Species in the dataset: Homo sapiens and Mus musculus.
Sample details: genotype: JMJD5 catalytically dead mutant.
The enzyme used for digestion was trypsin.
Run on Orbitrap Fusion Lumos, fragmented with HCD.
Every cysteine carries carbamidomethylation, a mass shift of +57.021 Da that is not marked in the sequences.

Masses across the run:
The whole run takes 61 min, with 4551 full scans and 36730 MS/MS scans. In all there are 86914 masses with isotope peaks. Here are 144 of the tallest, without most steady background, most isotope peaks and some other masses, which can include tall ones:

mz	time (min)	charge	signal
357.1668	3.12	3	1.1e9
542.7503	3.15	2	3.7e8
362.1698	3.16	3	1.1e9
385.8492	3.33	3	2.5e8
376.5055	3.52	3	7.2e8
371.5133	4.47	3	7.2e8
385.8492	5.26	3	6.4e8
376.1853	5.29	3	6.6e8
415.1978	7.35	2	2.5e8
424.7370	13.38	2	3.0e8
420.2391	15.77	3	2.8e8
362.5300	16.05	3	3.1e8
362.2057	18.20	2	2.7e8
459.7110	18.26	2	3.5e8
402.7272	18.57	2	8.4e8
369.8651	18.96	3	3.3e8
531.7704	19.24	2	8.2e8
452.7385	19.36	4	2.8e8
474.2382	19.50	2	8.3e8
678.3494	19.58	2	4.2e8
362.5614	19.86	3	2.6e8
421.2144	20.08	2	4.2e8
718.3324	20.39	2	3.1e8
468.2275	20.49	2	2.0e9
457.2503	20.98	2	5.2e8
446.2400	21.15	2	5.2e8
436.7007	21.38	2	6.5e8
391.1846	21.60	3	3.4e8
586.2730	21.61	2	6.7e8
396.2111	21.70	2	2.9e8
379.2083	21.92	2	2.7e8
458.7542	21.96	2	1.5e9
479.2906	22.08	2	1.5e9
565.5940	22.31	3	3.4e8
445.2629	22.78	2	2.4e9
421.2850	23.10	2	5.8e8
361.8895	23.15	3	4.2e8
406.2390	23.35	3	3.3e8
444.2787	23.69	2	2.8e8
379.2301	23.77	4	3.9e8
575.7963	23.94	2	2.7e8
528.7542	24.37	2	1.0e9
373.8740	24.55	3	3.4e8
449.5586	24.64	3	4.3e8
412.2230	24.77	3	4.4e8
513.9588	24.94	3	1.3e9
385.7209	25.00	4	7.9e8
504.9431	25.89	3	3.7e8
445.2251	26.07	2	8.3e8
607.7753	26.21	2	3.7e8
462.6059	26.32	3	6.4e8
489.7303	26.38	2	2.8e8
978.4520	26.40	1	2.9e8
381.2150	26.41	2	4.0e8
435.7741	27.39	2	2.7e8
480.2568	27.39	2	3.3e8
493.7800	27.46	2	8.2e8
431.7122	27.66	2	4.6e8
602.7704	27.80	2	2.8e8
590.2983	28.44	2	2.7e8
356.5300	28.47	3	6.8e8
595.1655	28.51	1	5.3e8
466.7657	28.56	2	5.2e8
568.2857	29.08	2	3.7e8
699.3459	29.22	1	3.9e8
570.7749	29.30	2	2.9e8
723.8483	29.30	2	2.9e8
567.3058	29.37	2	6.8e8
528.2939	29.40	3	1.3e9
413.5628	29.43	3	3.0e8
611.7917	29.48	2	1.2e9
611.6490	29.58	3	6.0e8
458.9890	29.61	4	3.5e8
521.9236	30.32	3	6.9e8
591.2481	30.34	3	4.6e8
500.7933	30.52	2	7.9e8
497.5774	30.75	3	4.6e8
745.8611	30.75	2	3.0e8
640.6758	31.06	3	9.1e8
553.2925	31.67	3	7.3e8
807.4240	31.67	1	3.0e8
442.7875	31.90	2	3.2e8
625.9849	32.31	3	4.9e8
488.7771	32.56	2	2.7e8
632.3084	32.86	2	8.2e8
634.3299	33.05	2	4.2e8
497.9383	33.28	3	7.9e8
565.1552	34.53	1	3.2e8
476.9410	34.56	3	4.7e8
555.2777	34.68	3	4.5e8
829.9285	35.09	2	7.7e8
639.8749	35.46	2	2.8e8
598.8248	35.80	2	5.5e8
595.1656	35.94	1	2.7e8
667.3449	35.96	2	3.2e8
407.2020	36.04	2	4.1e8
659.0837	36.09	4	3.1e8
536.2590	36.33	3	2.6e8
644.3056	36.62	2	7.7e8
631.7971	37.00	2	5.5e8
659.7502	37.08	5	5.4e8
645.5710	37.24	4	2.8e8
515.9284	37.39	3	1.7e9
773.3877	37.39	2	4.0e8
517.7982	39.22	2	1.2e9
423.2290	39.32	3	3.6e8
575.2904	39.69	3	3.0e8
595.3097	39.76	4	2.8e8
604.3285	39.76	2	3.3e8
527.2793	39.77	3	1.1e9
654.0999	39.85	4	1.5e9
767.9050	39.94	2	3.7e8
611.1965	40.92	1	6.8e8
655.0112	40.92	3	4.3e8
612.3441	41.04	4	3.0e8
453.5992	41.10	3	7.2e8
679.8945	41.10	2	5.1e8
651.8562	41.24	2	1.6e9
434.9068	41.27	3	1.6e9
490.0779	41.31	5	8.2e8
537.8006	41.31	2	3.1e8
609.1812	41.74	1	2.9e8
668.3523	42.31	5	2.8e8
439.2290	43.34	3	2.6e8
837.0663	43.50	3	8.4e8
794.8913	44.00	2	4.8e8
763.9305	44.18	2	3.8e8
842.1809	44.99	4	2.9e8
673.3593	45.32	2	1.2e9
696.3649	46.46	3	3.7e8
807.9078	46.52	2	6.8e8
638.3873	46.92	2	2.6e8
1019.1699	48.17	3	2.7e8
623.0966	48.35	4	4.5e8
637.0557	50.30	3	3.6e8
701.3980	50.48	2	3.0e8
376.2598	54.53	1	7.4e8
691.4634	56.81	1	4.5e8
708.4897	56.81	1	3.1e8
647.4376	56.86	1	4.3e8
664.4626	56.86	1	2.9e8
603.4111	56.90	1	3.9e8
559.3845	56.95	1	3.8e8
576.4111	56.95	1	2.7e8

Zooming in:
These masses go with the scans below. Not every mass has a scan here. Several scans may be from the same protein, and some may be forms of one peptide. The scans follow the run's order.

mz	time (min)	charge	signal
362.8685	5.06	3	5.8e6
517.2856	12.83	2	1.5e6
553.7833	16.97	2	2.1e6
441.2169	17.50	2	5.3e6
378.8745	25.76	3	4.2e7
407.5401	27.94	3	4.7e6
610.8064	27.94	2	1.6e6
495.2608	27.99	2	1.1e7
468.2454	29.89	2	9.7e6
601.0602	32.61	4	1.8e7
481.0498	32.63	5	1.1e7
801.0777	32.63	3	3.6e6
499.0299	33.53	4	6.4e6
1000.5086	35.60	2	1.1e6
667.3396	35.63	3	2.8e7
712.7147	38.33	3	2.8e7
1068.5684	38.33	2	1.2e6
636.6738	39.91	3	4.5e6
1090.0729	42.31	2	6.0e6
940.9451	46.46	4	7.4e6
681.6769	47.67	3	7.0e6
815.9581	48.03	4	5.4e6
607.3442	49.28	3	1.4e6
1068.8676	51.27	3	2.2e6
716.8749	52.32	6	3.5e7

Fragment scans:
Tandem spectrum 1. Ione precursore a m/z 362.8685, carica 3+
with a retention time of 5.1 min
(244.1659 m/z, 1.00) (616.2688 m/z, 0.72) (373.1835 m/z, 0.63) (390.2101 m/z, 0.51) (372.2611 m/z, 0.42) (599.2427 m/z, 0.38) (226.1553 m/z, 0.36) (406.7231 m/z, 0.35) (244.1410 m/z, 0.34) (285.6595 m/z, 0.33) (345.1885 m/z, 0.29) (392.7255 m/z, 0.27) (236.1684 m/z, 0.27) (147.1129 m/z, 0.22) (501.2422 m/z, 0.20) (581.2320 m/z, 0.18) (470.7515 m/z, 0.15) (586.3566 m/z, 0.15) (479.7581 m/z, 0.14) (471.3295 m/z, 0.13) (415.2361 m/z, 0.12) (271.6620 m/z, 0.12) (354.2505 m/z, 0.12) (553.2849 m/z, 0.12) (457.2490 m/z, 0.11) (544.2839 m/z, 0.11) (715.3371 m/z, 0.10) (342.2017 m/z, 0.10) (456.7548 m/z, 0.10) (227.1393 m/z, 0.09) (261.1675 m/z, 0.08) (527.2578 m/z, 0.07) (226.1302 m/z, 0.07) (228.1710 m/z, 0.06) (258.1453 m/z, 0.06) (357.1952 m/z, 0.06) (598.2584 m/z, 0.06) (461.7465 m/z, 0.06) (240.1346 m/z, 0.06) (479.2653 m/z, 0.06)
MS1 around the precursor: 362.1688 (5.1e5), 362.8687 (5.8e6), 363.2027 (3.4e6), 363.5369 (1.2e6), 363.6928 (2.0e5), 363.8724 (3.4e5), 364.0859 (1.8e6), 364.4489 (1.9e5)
Peptide candidates:
1) RSEQDVKPK (prob. 0.99)
Fragment ions: 147.1129 -> y1 | 226.1302 -> b2-H2O | 226.1553 -> y2-H2O | 227.1393 -> y2-NH3 | 228.1710 -> int. VK | 236.1684 -> y4++ | 244.1410 -> b2 | 244.1659 -> y2 | 345.1885 -> a3 | 354.2505 -> y3-H2O | 357.1952 -> p-NH3+++ | 372.2611 -> y3 | 373.1835 -> b3 | 470.7515 -> b8++ | 471.3295 -> y4 | 501.2422 -> b4 | 586.3566 -> y5 | 598.2584 -> b5-H2O | 599.2427 -> b5-NH3 | 616.2688 -> b5 | 715.3371 -> b6

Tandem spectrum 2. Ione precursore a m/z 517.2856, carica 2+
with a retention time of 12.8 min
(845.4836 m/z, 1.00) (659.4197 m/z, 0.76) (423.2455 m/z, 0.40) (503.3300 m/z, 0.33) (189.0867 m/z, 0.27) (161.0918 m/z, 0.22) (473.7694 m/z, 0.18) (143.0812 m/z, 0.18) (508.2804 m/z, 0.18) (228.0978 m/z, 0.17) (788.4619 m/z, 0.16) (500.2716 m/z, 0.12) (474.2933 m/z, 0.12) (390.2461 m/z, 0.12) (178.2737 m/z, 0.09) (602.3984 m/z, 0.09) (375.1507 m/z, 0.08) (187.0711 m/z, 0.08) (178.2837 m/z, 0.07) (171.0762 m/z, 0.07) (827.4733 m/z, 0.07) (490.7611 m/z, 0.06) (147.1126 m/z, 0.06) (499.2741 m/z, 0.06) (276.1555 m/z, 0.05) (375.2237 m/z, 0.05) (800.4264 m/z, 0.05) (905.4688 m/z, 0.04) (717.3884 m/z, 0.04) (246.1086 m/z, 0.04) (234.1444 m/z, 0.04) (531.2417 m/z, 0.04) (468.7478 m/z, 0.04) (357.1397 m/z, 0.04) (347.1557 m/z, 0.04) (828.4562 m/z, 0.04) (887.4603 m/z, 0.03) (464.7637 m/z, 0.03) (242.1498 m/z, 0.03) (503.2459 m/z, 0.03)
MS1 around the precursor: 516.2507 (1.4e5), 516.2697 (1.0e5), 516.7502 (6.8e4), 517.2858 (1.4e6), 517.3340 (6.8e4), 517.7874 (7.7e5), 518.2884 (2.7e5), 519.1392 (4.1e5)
Peptide candidates:
1) STGEGVIRSK (prob. 0.99)
Fragment ions: 147.1126 -> y1 | 161.0918 -> a2 | 171.0762 -> b2-H2O | 187.0711 -> int. GE | 189.0867 -> b2 | 228.0978 -> b3-H2O | 234.1444 -> y2 | 246.1086 -> b3 | 347.1557 -> a4 | 357.1397 -> b4-H2O | 375.1507 -> b4 | 390.2461 -> y3 | 423.2455 -> y8++ | 464.7637 -> y9-H2O++ | 473.7694 -> y9++ | 503.2459 -> a6 | 503.3300 -> y4 | 508.2804 -> p-H2O++ | 531.2417 -> b6 | 602.3984 -> y5 | 659.4197 -> y6 | 788.4619 -> y7 | 800.4264 -> b8 | 827.4733 -> y8-H2O | 828.4562 -> y8-NH3 | 845.4836 -> y8 | 887.4603 -> b9

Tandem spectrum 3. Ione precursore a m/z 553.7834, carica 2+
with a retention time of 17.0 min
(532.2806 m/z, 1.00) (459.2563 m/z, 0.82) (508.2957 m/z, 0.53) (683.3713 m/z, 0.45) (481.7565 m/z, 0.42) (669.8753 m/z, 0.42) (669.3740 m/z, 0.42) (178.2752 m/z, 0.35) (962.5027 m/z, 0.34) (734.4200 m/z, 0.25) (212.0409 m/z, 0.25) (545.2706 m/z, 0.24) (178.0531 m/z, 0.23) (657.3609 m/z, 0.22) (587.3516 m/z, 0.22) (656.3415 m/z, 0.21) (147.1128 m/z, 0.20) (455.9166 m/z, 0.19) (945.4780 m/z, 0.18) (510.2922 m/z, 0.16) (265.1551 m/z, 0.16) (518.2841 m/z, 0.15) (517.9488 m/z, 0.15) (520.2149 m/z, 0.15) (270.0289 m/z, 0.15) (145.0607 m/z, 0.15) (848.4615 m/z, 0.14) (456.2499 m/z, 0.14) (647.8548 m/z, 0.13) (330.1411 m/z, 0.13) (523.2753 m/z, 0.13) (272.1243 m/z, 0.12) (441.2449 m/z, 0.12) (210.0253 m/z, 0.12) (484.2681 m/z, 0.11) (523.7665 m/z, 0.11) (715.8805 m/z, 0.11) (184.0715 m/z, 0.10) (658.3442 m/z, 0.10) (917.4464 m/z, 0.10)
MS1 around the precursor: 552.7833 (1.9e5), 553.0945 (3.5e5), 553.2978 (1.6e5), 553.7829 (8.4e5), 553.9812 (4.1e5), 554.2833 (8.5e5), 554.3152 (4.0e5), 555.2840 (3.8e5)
Peptide candidates:
1) [Carbamyl]-TGGNFKPSQK (prob. 0.90)
Fragment ions: 145.0607 -> b1 | 147.1128 -> y1 | 184.0715 -> b2-H2O | 441.2449 -> y4-H2O | 459.2563 -> y4 | 481.7565 -> y9++ | 520.2149 -> b5 | 545.2706 -> p-NH3++ | 587.3516 -> y5 | 734.4200 -> y6 | 848.4615 -> y7 | 945.4780 -> y9-NH3 | 962.5027 -> y9

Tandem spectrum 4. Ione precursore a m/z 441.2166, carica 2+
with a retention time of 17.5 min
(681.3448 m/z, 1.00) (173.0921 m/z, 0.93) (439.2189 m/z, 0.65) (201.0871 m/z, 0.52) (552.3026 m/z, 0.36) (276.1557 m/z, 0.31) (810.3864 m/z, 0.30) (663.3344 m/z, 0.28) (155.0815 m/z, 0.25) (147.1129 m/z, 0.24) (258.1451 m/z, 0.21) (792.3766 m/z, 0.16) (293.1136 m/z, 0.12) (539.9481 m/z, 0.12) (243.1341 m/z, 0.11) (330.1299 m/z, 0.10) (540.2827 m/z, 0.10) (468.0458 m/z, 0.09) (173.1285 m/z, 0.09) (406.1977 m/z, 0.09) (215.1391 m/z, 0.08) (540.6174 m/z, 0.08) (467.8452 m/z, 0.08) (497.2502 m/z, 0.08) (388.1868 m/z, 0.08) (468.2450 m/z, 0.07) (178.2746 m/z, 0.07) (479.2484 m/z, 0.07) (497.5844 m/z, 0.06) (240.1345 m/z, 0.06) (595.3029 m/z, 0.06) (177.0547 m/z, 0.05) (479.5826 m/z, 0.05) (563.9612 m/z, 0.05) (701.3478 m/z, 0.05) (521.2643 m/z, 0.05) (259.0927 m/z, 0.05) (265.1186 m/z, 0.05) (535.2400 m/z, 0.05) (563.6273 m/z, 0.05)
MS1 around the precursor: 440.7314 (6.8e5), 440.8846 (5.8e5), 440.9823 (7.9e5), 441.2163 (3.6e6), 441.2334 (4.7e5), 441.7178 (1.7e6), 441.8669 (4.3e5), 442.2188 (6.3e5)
Peptide candidates:
1) AEELYEK (prob. 0.99)
Fragment ions: 147.1129 -> y1 | 173.0921 -> a2 | 201.0871 -> b2 | 215.1391 -> int. EL-CO | 243.1341 -> int. EL | 258.1451 -> y2-H2O | 259.0927 -> int. EE | 265.1186 -> int. YE-CO | 276.1557 -> y2 | 293.1136 -> int. YE | 330.1299 -> b3 | 388.1868 -> int. ELY-H2O | 406.1977 -> int. ELY | 439.2189 -> y3 | 535.2400 -> int. EELY | 552.3026 -> y4 | 663.3344 -> y5-H2O | 681.3448 -> y5 | 792.3766 -> y6-H2O | 810.3864 -> y6

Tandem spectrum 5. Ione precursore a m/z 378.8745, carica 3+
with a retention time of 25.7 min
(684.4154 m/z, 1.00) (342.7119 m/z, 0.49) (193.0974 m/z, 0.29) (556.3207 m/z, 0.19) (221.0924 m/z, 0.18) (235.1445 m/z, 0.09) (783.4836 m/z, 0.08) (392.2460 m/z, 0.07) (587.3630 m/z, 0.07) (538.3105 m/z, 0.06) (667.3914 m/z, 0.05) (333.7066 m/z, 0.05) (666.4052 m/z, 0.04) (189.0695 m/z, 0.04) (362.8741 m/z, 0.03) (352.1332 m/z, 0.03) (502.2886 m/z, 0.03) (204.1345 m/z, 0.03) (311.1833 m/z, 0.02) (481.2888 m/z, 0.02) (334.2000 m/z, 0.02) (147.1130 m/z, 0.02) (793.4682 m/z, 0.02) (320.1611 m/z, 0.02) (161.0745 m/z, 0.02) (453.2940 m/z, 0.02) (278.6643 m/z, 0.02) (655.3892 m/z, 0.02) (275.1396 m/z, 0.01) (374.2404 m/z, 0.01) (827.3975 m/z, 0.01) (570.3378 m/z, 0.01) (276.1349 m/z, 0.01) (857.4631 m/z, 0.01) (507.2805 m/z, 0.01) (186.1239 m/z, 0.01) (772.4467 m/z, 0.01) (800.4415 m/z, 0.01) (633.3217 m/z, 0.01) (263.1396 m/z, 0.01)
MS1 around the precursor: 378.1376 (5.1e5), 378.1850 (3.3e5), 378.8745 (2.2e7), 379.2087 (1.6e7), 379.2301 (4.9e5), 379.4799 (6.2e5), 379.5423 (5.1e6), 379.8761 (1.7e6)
Peptide candidates:
1) MGYVPGRGLGK (prob. 0.99)
Fragment ions: 147.1130 -> y1 | 161.0745 -> a2 | 186.1239 -> y2-H2O | 189.0695 -> b2 | 193.0974 -> int. GY-CO | 204.1345 -> y2 | 221.0924 -> int. GY | 235.1445 -> int. YV-CO | 263.1396 -> int. YV | 311.1833 -> int. PGR | 320.1611 -> int. GYV | 334.2000 -> y7-NH3++ | 342.7119 -> y7++ | 352.1332 -> b3 | 374.2404 -> y4 | 392.2460 -> y8++ | 481.2888 -> int. PGRGL | 502.2886 -> y10++ | 538.3105 -> int. PGRGLG | 570.3378 -> y6-NH3 | 587.3630 -> y6 | 667.3914 -> y7-NH3 | 684.4154 -> y7 | 783.4836 -> y8

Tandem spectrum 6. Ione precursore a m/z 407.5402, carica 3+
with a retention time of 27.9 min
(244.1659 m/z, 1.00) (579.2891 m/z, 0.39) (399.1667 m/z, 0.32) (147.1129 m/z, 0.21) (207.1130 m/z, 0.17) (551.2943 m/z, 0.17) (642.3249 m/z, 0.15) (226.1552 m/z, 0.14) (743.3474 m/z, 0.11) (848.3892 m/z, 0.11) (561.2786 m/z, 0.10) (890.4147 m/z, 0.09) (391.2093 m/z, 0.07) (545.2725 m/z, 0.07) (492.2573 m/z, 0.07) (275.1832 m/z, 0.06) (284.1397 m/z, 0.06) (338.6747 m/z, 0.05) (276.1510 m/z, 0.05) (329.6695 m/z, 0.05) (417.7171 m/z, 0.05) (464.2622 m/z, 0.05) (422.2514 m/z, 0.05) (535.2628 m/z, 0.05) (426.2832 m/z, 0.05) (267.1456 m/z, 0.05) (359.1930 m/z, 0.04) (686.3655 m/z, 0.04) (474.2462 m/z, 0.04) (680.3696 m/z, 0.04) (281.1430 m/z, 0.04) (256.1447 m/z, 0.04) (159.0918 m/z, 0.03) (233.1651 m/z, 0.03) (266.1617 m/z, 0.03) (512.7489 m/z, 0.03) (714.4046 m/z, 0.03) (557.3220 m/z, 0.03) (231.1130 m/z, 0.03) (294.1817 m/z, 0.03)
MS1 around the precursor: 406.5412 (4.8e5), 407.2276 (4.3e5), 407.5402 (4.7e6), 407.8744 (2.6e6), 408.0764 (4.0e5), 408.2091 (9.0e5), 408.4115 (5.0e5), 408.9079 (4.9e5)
Peptide candidates:
1) SFRTSPWDPK (prob. 0.99)
Fragment ions: 147.1129 -> y1 | 159.0918 -> imm. W | 207.1130 -> a2 | 226.1552 -> y2-H2O | 244.1659 -> y2 | 256.1447 -> int. PW-CO | 281.1430 -> b5-H2O++ | 284.1397 -> int. PW | 329.6695 -> b6-H2O++ | 338.6747 -> b6++ | 359.1930 -> y3 | 391.2093 -> b3 | 399.1667 -> int. PWD | 464.2622 -> a4 | 474.2462 -> b4-H2O | 492.2573 -> b4 | 545.2725 -> y4 | 551.2943 -> a5 | 561.2786 -> b5-H2O | 579.2891 -> b5 | 642.3249 -> y5

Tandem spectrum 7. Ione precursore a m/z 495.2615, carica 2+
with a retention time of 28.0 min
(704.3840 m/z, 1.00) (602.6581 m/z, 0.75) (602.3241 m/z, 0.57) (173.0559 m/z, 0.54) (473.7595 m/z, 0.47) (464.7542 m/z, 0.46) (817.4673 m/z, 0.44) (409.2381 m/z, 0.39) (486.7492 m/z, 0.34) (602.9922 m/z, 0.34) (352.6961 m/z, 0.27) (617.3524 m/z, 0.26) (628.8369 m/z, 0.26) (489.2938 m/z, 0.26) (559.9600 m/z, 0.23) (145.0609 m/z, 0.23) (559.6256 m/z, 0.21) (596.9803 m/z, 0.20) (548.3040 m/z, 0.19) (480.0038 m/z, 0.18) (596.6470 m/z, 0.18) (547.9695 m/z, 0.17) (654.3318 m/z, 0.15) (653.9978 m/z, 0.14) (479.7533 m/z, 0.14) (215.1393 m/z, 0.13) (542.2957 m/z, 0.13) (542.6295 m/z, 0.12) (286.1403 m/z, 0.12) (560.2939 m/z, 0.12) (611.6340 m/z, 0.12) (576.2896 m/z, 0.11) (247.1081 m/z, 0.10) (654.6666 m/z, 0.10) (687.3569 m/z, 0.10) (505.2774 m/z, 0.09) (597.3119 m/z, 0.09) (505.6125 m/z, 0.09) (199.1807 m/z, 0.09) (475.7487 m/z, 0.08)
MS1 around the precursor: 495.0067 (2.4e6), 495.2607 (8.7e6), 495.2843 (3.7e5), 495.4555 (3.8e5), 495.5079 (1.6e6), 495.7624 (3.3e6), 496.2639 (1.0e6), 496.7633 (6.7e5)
Peptide candidates:
1) [Carbamyl]-ELSQWRK (prob. 0.85)
2) other (prob. 0.15)
Fragment ions: 145.0609 -> a1 | 173.0559 -> b1 | 286.1403 -> b2 | 352.6961 -> y5++ | 409.2381 -> y6++ | 486.7492 -> p-NH3++ | 489.2938 -> y3 | 617.3524 -> y4 | 687.3569 -> y5-NH3 | 704.3840 -> y5 | 817.4673 -> y6

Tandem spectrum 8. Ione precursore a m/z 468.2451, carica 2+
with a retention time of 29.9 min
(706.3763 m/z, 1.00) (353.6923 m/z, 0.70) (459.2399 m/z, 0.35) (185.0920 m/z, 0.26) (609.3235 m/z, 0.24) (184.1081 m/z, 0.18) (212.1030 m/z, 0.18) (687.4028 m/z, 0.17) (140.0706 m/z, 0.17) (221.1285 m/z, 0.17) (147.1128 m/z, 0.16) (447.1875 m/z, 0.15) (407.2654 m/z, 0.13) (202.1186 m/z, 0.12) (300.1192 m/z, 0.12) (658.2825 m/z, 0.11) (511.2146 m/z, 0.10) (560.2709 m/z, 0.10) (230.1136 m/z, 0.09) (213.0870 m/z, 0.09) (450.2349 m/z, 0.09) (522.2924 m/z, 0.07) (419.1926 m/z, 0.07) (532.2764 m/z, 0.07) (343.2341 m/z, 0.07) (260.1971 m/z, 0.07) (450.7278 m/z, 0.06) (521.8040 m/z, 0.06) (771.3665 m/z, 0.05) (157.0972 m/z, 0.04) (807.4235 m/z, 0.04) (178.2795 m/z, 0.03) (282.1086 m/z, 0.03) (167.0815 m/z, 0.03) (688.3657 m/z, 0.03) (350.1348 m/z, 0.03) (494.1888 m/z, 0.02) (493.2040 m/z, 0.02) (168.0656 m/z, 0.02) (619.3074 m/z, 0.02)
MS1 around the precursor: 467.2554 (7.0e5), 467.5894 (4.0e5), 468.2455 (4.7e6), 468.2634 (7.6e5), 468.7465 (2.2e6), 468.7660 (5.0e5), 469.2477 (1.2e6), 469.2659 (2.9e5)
Peptide candidates:
1) QTPSDFLK (prob. 0.99)
Fragment ions: 147.1128 -> y1 | 157.0972 -> int. PS-CO | 167.0815 -> int. PS-H2O | 185.0920 -> int. PS | 202.1186 -> a2 | 212.1030 -> b2-H2O | 213.0870 -> b2-NH3 | 230.1136 -> b2 | 260.1971 -> y2 | 282.1086 -> int. PSD-H2O | 300.1192 -> int. PSD | 350.1348 -> int. SDF | 353.6923 -> y6++ | 407.2654 -> y3 | 447.1875 -> int. PSDF | 459.2399 -> p-H2O++ | 511.2146 -> b5-H2O | 522.2924 -> y4 | 560.2709 -> int. PSDFL | 609.3235 -> y5 | 658.2825 -> b6-H2O | 688.3657 -> y6-H2O | 706.3763 -> y6 | 771.3665 -> b7-H2O | 807.4235 -> y7

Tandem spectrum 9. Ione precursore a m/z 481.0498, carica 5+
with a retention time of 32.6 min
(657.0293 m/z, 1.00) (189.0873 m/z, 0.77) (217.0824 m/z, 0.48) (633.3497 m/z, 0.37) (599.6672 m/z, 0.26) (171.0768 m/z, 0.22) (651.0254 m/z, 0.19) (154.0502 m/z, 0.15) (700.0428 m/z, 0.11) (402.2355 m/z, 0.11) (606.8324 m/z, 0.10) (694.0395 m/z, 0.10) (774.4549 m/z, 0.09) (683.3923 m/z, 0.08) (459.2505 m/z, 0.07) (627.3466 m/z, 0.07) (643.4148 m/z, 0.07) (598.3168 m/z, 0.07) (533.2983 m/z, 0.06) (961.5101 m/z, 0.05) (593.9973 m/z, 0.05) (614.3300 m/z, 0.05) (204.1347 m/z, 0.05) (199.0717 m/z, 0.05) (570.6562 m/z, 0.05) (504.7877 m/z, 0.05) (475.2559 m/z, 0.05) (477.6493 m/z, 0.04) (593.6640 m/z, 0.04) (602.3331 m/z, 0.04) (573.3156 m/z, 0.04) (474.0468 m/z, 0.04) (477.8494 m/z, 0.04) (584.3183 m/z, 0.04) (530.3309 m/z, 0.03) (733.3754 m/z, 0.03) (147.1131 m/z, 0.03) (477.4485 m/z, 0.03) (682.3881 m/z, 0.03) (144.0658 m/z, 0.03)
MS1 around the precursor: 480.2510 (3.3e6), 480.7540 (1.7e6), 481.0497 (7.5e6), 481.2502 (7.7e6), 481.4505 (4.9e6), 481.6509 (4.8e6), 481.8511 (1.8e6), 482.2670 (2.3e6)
Peptide candidates:
1) SESEATSERVLFGPHMLKPTGK (prob. 0.99)
Fragment ions: 147.1131 -> y1 | 189.0873 -> a2 | 199.0717 -> b2-H2O | 204.1347 -> y2 | 217.0824 -> b2 | 402.2355 -> y4 | 477.4485 -> p-H2O^5 | 477.6493 -> p-NH3^5 | 477.8494 -> p-NH3^5 isotope | 504.7877 -> y9++ | 530.3309 -> y5 | 533.2983 -> y10++ | 570.6562 -> y15+++ | 598.3168 -> y11-NH3++ | 599.6672 -> y16+++ | 606.8324 -> y11++ | 633.3497 -> y17+++ | 643.4148 -> y6 | 657.0293 -> y18+++ | 700.0428 -> y19+++ | 733.3754 -> b20+++ | 774.4549 -> y7

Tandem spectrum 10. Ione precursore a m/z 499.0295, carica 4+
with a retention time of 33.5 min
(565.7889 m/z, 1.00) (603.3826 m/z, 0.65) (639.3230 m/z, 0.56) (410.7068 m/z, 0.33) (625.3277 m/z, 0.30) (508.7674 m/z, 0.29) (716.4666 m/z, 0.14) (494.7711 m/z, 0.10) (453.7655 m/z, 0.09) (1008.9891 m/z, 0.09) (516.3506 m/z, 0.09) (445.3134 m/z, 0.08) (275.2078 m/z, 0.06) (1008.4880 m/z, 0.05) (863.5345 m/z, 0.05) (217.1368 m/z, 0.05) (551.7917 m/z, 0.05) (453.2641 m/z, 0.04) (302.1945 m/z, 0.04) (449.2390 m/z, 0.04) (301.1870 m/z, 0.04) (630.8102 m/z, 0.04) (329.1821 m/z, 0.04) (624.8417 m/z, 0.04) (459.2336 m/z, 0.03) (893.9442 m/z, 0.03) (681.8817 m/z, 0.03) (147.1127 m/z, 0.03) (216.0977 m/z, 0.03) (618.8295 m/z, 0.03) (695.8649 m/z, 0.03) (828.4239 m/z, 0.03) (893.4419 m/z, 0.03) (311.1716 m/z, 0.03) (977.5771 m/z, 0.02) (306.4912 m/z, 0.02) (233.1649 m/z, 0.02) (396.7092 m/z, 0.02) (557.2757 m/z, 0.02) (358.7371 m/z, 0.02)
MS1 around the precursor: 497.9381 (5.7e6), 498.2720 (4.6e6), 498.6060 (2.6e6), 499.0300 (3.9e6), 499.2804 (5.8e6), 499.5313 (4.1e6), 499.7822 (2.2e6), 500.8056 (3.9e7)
Peptide candidates:
1) RARDYSAPVNFISAGLKK (prob. 0.99)
Fragment ions: 147.1127 -> y1 | 216.0977 -> int. SAG | 275.2078 -> y2 | 302.1945 -> y6++ | 306.4912 -> b8+++ | 311.1716 -> int. PVN | 329.1821 -> int. ISAG | 358.7371 -> y7++ | 410.7068 -> b7++ | 445.3134 -> y4 | 459.2336 -> b8++ | 494.7711 -> p-NH3++++ | 508.7674 -> b9++ | 516.3506 -> y5 | 557.2757 -> b10-NH3++ | 565.7889 -> b10++ | 603.3826 -> y6 | 630.8102 -> b11-NH3++ | 639.3230 -> b11++ | 695.8649 -> b12++ | 716.4666 -> y7 | 863.5345 -> y8 | 977.5771 -> y9

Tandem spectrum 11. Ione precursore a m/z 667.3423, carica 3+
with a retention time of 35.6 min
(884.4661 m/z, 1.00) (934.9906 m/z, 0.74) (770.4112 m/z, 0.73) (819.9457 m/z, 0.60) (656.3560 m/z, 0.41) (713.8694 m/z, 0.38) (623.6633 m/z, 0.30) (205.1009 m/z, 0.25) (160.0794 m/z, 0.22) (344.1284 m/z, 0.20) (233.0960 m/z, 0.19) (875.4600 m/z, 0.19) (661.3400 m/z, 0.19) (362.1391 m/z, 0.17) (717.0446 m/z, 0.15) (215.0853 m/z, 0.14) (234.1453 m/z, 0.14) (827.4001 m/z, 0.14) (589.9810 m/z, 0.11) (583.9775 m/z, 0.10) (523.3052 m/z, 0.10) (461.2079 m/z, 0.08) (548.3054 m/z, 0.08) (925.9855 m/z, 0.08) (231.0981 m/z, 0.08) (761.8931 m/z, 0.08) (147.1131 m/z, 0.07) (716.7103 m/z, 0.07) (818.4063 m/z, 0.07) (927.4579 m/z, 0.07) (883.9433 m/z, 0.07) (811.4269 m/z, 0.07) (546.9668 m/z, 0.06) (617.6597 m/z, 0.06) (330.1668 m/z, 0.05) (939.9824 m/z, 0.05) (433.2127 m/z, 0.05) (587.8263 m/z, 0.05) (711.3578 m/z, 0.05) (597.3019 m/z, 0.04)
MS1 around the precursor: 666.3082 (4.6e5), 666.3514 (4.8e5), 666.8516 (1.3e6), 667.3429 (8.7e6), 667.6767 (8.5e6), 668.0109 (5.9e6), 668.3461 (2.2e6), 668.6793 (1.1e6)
Peptide candidates:
1) MTEVLDHEERVISNLSK (prob. 0.99)
Fragment ions: 147.1131 -> y1 | 205.1009 -> a2 | 215.0853 -> b2-H2O | 231.0981 -> int. TE | 233.0960 -> b2 | 234.1453 -> y2 | 330.1668 -> int. TEV | 344.1284 -> b3-H2O | 362.1391 -> b3 | 433.2127 -> a4 | 461.2079 -> b4 | 523.3052 -> y9++ | 546.9668 -> y14+++ | 548.3054 -> y5 | 587.8263 -> y10++ | 589.9810 -> y15+++ | 623.6633 -> y16+++ | 656.3560 -> y11++ | 661.3400 -> p-H2O+++ | 713.8694 -> y12++ | 761.8931 -> y13-NH3++ | 770.4112 -> y13++ | 811.4269 -> y14-NH3++ | 819.9457 -> y14++ | 827.4001 -> b14++ | 875.4600 -> y15-H2O++ | 883.9433 -> b15++ | 884.4661 -> y15++ | 925.9855 -> y16-H2O++ | 927.4579 -> b16++ | 934.9906 -> y16++

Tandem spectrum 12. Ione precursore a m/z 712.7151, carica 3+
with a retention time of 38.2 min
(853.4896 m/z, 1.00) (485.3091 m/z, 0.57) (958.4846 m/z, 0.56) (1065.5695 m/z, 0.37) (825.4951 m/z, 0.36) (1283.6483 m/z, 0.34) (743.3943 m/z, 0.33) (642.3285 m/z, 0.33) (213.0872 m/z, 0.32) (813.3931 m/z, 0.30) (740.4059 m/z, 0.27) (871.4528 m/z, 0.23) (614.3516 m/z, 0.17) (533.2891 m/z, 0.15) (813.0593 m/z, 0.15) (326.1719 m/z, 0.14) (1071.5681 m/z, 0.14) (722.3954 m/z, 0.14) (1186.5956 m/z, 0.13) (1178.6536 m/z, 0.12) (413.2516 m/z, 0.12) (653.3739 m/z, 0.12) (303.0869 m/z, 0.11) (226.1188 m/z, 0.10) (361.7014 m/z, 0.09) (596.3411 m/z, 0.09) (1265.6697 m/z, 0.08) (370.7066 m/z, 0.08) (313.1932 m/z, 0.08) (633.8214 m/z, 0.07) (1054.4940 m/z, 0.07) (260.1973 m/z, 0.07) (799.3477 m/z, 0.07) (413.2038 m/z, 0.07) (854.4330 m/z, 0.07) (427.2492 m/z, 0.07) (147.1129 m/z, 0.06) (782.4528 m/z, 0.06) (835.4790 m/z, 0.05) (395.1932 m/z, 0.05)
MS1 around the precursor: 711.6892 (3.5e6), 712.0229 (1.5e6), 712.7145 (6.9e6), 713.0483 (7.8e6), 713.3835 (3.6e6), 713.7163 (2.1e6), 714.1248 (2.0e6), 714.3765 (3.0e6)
Peptide candidates:
1) APSRQISLPDLSQEEPQLK (prob. 0.99)
Fragment ions: 147.1129 -> y1 | 213.0872 -> int. PD | 226.1188 -> int. PQ | 260.1973 -> y2 | 326.1719 -> int. LPD | 361.7014 -> b7-H2O++ | 370.7066 -> b7++ | 413.2038 -> int. SLPD | 427.2492 -> b8++ | 485.3091 -> y4 | 533.2891 -> b10++ | 596.3411 -> y5-H2O | 614.3516 -> y5 | 633.8214 -> y11-NH3++ | 642.3285 -> y11++ | 653.3739 -> b6 | 722.3954 -> b7-H2O | 740.4059 -> b7 | 743.3943 -> y6 | 825.4951 -> a8 | 835.4790 -> b8-H2O | 853.4896 -> b8 | 854.4330 -> y7-NH3 | 871.4528 -> y7 | 958.4846 -> y8 | 1065.5695 -> b10 | 1071.5681 -> y9 | 1178.6536 -> b11 | 1186.5956 -> y10 | 1283.6483 -> y11

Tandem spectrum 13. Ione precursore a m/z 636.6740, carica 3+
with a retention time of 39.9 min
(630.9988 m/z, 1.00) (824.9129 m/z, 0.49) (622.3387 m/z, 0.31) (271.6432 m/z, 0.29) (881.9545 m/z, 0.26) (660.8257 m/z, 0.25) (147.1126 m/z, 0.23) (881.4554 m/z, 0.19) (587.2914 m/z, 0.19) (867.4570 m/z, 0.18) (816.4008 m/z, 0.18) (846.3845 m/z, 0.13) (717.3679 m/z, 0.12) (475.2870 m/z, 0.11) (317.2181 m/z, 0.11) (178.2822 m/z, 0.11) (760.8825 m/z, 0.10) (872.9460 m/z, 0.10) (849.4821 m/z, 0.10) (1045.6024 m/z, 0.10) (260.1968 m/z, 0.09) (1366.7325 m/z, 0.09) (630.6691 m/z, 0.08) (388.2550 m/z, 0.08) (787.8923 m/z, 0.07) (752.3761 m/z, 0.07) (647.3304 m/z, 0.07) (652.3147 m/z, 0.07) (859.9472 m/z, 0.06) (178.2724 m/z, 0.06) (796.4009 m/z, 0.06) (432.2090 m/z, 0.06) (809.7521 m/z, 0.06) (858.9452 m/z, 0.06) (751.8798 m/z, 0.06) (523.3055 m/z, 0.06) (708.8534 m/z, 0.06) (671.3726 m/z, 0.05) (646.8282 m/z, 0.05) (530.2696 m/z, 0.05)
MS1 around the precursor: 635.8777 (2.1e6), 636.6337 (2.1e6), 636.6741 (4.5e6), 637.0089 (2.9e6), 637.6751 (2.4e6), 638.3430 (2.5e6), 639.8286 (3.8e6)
Peptide candidates:
1) [Carbamyl]-RARDYSAPVNFISAGLK (prob. 0.70)
2) other (prob. 0.30)
Fragment ions: 147.1126 -> y1 | 260.1968 -> y2 | 271.6432 -> b4++ | 317.2181 -> y3 | 388.2550 -> y4 | 432.2090 -> b7++ | 475.2870 -> y5 | 523.3055 -> y10++ | 530.2696 -> b9++ | 587.2914 -> b10++ | 630.6691 -> p-H2O+++ | 630.9988 -> p-NH3+++ | 652.3147 -> b11-NH3++ | 660.8257 -> b11++ | 708.8534 -> b12-NH3++ | 717.3679 -> b12++ | 751.8798 -> b13-H2O++ | 752.3761 -> b13-NH3++ | 760.8825 -> b13++ | 787.8923 -> b14-NH3++ | 796.4009 -> b14++ | 816.4008 -> b15-NH3++ | 824.9129 -> b15++ | 846.3845 -> b7-NH3 | 849.4821 -> y8 | 872.9460 -> b16-NH3++ | 881.4554 -> b16++ | 881.9545 -> b16++ isotope | 1045.6024 -> y10 | 1366.7325 -> y13

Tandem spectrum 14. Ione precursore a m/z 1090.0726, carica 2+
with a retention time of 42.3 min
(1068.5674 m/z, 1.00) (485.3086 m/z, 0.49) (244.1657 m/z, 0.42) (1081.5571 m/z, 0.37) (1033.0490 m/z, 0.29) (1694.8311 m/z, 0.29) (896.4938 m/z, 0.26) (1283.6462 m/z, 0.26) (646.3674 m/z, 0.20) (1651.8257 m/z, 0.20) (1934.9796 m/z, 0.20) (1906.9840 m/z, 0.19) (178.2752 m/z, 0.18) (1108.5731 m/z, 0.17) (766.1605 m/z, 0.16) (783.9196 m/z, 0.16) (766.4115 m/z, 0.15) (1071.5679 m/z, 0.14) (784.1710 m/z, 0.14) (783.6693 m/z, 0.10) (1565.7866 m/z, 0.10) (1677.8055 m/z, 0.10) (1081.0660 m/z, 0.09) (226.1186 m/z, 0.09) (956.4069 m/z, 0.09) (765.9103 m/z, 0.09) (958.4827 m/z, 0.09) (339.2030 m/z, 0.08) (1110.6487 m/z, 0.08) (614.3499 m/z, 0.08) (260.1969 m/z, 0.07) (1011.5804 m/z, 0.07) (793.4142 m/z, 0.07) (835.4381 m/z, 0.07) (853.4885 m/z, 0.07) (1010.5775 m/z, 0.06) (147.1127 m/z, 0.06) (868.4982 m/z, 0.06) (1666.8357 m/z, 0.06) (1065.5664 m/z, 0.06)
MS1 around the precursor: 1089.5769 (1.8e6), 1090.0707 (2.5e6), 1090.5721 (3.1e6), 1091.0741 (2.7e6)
Peptide candidates:
1) [Carbamyl]-APSRQISLPDLSQEEPQLK (prob. 0.35)
2) other (prob. 0.65)
Fragment ions: 147.1127 -> y1 | 226.1186 -> int. PQ | 260.1969 -> y2 | 339.2030 -> int. PQL | 485.3086 -> y4 | 614.3499 -> y5 | 868.4982 -> a8 | 896.4938 -> b8 | 958.4827 -> y8 | 1033.0490 -> y18++ | 1071.5679 -> y9 | 1081.0660 -> p-H2O++ | 1081.5571 -> p-NH3++ | 1108.5731 -> b10 | 1283.6462 -> y11 | 1565.7866 -> b14 | 1666.8357 -> a15 | 1677.8055 -> b15-NH3 | 1694.8311 -> b15

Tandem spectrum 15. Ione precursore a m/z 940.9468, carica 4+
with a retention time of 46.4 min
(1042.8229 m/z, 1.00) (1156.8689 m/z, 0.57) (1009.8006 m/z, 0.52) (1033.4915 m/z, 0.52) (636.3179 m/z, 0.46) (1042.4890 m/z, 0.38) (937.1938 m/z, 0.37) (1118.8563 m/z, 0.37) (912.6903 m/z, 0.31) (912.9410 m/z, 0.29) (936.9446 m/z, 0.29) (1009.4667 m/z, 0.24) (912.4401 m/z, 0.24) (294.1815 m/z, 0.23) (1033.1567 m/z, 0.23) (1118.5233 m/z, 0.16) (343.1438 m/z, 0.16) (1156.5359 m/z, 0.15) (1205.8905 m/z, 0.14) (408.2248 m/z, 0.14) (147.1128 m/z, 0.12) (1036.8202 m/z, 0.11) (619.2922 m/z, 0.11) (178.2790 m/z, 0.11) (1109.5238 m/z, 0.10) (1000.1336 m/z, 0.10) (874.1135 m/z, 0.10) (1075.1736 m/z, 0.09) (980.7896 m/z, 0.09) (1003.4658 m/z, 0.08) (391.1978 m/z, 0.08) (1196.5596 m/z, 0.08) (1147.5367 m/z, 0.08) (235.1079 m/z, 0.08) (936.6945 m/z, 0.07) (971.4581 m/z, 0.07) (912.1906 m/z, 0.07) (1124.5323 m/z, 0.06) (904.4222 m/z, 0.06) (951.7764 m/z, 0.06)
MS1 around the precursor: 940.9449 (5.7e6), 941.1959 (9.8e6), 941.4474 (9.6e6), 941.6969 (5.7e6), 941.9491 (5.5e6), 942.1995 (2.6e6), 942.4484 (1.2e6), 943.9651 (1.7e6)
Peptide candidates:
1) DFQYEAMQERREAENMAQRGIGVAASSVPMNFK (prob. 0.60)
2) other (prob. 0.40)
Fragment ions: 147.1128 -> y1 | 235.1079 -> a2 | 294.1815 -> y2 | 343.1438 -> int. PMN | 391.1978 -> y3-NH3 | 408.2248 -> y3 | 619.2922 -> y5-NH3 | 636.3179 -> y5 | 912.1906 -> y32++++ | 912.4401 -> y32++++ isotope | 912.6903 -> y32++++ 2nd isotope | 912.9410 -> y32++++ 3rd isotope | 936.6945 -> p-NH3++++ | 936.9446 -> p-NH3++++ isotope | 937.1938 -> p-NH3++++ 2nd isotope | 1009.4667 -> b27+++ | 1009.8006 -> b27+++ isotope | 1042.4890 -> b28+++ | 1042.8229 -> b28+++ isotope | 1118.5233 -> b30+++ | 1118.8563 -> b30+++ isotope | 1156.5359 -> b31+++ | 1156.8689 -> b31+++ isotope

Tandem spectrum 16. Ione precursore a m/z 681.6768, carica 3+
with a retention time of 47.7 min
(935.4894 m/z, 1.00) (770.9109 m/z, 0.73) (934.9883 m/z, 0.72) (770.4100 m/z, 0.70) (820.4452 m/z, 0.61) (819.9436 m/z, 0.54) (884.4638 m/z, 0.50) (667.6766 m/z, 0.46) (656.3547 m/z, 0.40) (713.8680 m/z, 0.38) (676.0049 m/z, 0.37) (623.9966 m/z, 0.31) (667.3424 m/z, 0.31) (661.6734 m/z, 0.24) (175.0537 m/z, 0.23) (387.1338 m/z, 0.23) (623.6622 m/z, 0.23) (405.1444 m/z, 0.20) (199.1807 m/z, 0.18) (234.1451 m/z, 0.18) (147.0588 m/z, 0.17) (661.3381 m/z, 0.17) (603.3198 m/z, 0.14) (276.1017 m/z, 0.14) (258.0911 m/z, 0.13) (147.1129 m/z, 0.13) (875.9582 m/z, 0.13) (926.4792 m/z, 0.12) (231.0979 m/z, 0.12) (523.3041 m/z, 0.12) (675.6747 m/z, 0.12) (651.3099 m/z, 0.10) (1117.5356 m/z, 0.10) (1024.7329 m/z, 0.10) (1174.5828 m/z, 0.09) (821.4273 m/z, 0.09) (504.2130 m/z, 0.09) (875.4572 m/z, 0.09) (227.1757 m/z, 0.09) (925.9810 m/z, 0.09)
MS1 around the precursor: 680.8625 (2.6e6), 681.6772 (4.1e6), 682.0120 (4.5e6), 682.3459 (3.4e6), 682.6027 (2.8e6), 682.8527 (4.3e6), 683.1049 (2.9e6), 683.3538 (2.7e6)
Against scan 11, the neutral mass is about 43.00 Da heavier. Recurring here: that scan's y9++, y11++, y12++, y13++, y14++, y15++, y16++ and y16+++. Shifted by that mass: that scan's b2 to 276.1017, b3 to 405.1444, b4 to 504.2130.
Peptide candidates:
1) [Carbamyl]-MTEVLDHEERVISNLSK (prob. 0.90)
Fragment ions: 147.0588 -> a1 | 147.1129 -> y1 | 175.0537 -> b1 | 231.0979 -> int. TE | 234.1451 -> y2 | 258.0911 -> b2-H2O | 276.1017 -> b2 | 387.1338 -> b3-H2O | 405.1444 -> b3 | 504.2130 -> b4 | 523.3041 -> y9++ | 623.6622 -> y16+++ | 623.9966 -> y16+++ isotope | 656.3547 -> y11++ | 675.6747 -> p-H2O+++ | 676.0049 -> p-NH3+++ | 713.8680 -> y12++ | 770.4100 -> y13++ | 770.9109 -> y13++ isotope | 819.9436 -> y14++ | 820.4452 -> y14++ isotope | 875.4572 -> y15-H2O++ | 875.9582 -> y15-NH3++ | 884.4638 -> y15++ | 925.9810 -> y16-H2O++ | 926.4792 -> y16-NH3++ | 934.9883 -> y16++ | 935.4894 -> y16++ isotope

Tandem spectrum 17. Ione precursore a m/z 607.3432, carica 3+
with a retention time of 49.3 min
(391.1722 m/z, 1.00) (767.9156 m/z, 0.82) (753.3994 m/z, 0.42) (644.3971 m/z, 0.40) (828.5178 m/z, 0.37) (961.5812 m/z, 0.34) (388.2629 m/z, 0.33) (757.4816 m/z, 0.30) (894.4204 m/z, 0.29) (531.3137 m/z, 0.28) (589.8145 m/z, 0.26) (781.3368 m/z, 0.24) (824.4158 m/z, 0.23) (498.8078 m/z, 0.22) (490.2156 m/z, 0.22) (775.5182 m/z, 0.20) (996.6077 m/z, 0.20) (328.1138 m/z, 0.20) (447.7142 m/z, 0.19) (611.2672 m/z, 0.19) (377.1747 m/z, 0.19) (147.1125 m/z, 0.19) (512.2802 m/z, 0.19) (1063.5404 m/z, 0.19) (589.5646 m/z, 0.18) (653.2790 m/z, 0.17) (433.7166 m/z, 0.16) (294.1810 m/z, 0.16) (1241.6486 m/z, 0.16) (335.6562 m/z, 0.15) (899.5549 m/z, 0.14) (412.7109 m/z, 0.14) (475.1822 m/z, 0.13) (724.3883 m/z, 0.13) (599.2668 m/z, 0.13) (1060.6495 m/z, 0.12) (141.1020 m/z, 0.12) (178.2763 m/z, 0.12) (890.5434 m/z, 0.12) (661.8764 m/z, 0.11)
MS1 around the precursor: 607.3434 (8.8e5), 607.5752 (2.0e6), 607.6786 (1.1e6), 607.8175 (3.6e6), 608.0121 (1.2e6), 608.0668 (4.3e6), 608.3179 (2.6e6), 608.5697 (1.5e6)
Peptide candidates:
1) PKPVDATDPAALIAEALK (prob. 0.90)
Fragment ions: 147.1125 -> y1 | 412.7109 -> b8++ | 498.8078 -> y10++ | 531.3137 -> y5 | 599.2668 -> int. PVDATD | 644.3971 -> y6 | 757.4816 -> y7 | 824.4158 -> b8 | 828.5178 -> y8 | 899.5549 -> y9 | 996.6077 -> y10 | 1063.5404 -> b11

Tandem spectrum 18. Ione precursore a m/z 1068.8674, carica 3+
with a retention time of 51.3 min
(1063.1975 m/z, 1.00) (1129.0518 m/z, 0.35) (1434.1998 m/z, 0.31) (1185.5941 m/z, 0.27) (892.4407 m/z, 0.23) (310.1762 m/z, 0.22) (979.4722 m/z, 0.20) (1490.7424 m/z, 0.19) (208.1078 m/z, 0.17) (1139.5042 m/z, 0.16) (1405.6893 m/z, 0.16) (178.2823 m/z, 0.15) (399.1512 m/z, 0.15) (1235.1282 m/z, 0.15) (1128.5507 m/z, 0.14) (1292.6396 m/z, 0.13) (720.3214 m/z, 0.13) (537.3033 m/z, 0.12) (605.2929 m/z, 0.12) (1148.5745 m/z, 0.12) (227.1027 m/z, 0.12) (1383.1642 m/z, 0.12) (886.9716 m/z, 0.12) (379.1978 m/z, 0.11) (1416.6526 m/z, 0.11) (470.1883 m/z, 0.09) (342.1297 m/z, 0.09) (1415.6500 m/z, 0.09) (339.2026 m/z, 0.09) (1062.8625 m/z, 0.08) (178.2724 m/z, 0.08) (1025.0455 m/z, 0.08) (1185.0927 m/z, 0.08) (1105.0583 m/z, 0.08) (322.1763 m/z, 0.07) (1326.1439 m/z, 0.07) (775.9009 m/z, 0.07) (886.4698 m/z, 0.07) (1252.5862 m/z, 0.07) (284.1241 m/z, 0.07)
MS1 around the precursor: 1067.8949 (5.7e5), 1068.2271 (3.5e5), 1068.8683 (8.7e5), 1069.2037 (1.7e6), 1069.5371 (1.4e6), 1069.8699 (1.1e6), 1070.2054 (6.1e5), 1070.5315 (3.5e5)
Peptide candidates:
1) QPIGPEDVLGLQRITGDYLCSPEENIYK (prob. 0.90)
Fragment ions: 208.1078 -> b2-H2O | 227.1027 -> int. PE | 284.1241 -> int. GPE | 310.1762 -> y2 | 322.1763 -> b3-NH3 | 339.2026 -> b3 | 342.1297 -> int. PED | 379.1978 -> b4-NH3 | 399.1512 -> int. GPED | 470.1883 -> int. PEEN | 537.3033 -> y4 | 605.2929 -> b6-NH3 | 720.3214 -> b7-NH3 | 886.4698 -> b17-H2O++ | 886.9716 -> b17-H2O++ isotope | 892.4407 -> y7 | 979.4722 -> y8 | 1062.8625 -> p-H2O+++ | 1063.1975 -> p-NH3+++ | 1105.0583 -> b20-NH3++ | 1128.5507 -> y19++ | 1129.0518 -> y19++ isotope | 1139.5042 -> y9 | 1148.5745 -> b21-NH3++ | 1185.0927 -> y20++ | 1252.5862 -> y10 | 1326.1439 -> b24-NH3++ | 1383.1642 -> b25-NH3++ | 1415.6500 -> y11 | 1416.6526 -> y11 isotope

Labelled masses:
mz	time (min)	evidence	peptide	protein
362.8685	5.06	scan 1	RSEQDVKPK	MTFR1
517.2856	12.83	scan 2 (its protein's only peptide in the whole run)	STGEGVIRSK	CLSTN1 (rests on one peptide)
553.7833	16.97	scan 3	[Carbamyl]-TGGNFKPSQK	TFIP11
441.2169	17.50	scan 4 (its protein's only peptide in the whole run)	AEELYEK	ANKRD62 (rests on one peptide)
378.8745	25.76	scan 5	MGYVPGRGLGK	TFIP11
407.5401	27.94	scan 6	SFRTSPWDPK	TSR1
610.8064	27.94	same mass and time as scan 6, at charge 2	SFRTSPWDPK	TSR1
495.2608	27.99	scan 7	[Carbamyl]-ELSQWRK	TFIP11
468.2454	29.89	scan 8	QTPSDFLK	LSM6
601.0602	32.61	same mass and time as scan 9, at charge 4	SESEATSERVLFGPHMLKPTGK	MTFR1
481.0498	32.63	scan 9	SESEATSERVLFGPHMLKPTGK	MTFR1
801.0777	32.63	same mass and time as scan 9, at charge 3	SESEATSERVLFGPHMLKPTGK	MTFR1
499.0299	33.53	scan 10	RARDYSAPVNFISAGLKK	TFIP11
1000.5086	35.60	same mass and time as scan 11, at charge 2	MTEVLDHEERVISNLSK	TFIP11
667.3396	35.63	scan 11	MTEVLDHEERVISNLSK	TFIP11
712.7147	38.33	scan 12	APSRQISLPDLSQEEPQLK	MTFR1
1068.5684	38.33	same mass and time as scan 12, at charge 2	APSRQISLPDLSQEEPQLK	MTFR1
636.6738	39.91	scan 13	[Carbamyl]-RARDYSAPVNFISAGLK (uncertain)	TFIP11, if the peptide is right
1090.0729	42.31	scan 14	[Carbamyl]-APSRQISLPDLSQEEPQLK (only a guess)	MTFR1, if the peptide is right
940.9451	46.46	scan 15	DFQYEAMQERREAENMAQRGIGVAASSVPMNFK (uncertain)	TFIP11, if the peptide is right
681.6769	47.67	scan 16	[Carbamyl]-MTEVLDHEERVISNLSK	TFIP11
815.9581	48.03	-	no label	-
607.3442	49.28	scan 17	PKPVDATDPAALIAEALK	MTFR1
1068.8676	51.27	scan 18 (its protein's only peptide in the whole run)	QPIGPEDVLGLQRITGDYLCSPEENIYK	UNC119 (rests on one peptide)
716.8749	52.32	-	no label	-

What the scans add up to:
- Scans 1, 9, 12 and 17: 4 peptides of Mitochondrial fission regulator 1 (MTFR1, Q15390). These scans cover residues 113-131, 255-279 and 301-322 of its 333 residues. Scan 14 may belong here too.
- Scans 3, 5, 7, 10, 11 and 16: 5 peptides of Tuftelin-interacting protein 11 (TFIP11, Q9UBB9). These scans cover residues 70-87, 121-130, 160-170, 221-227 and 359-375 of its 837 residues. Scans 13 and 15 may belong here too.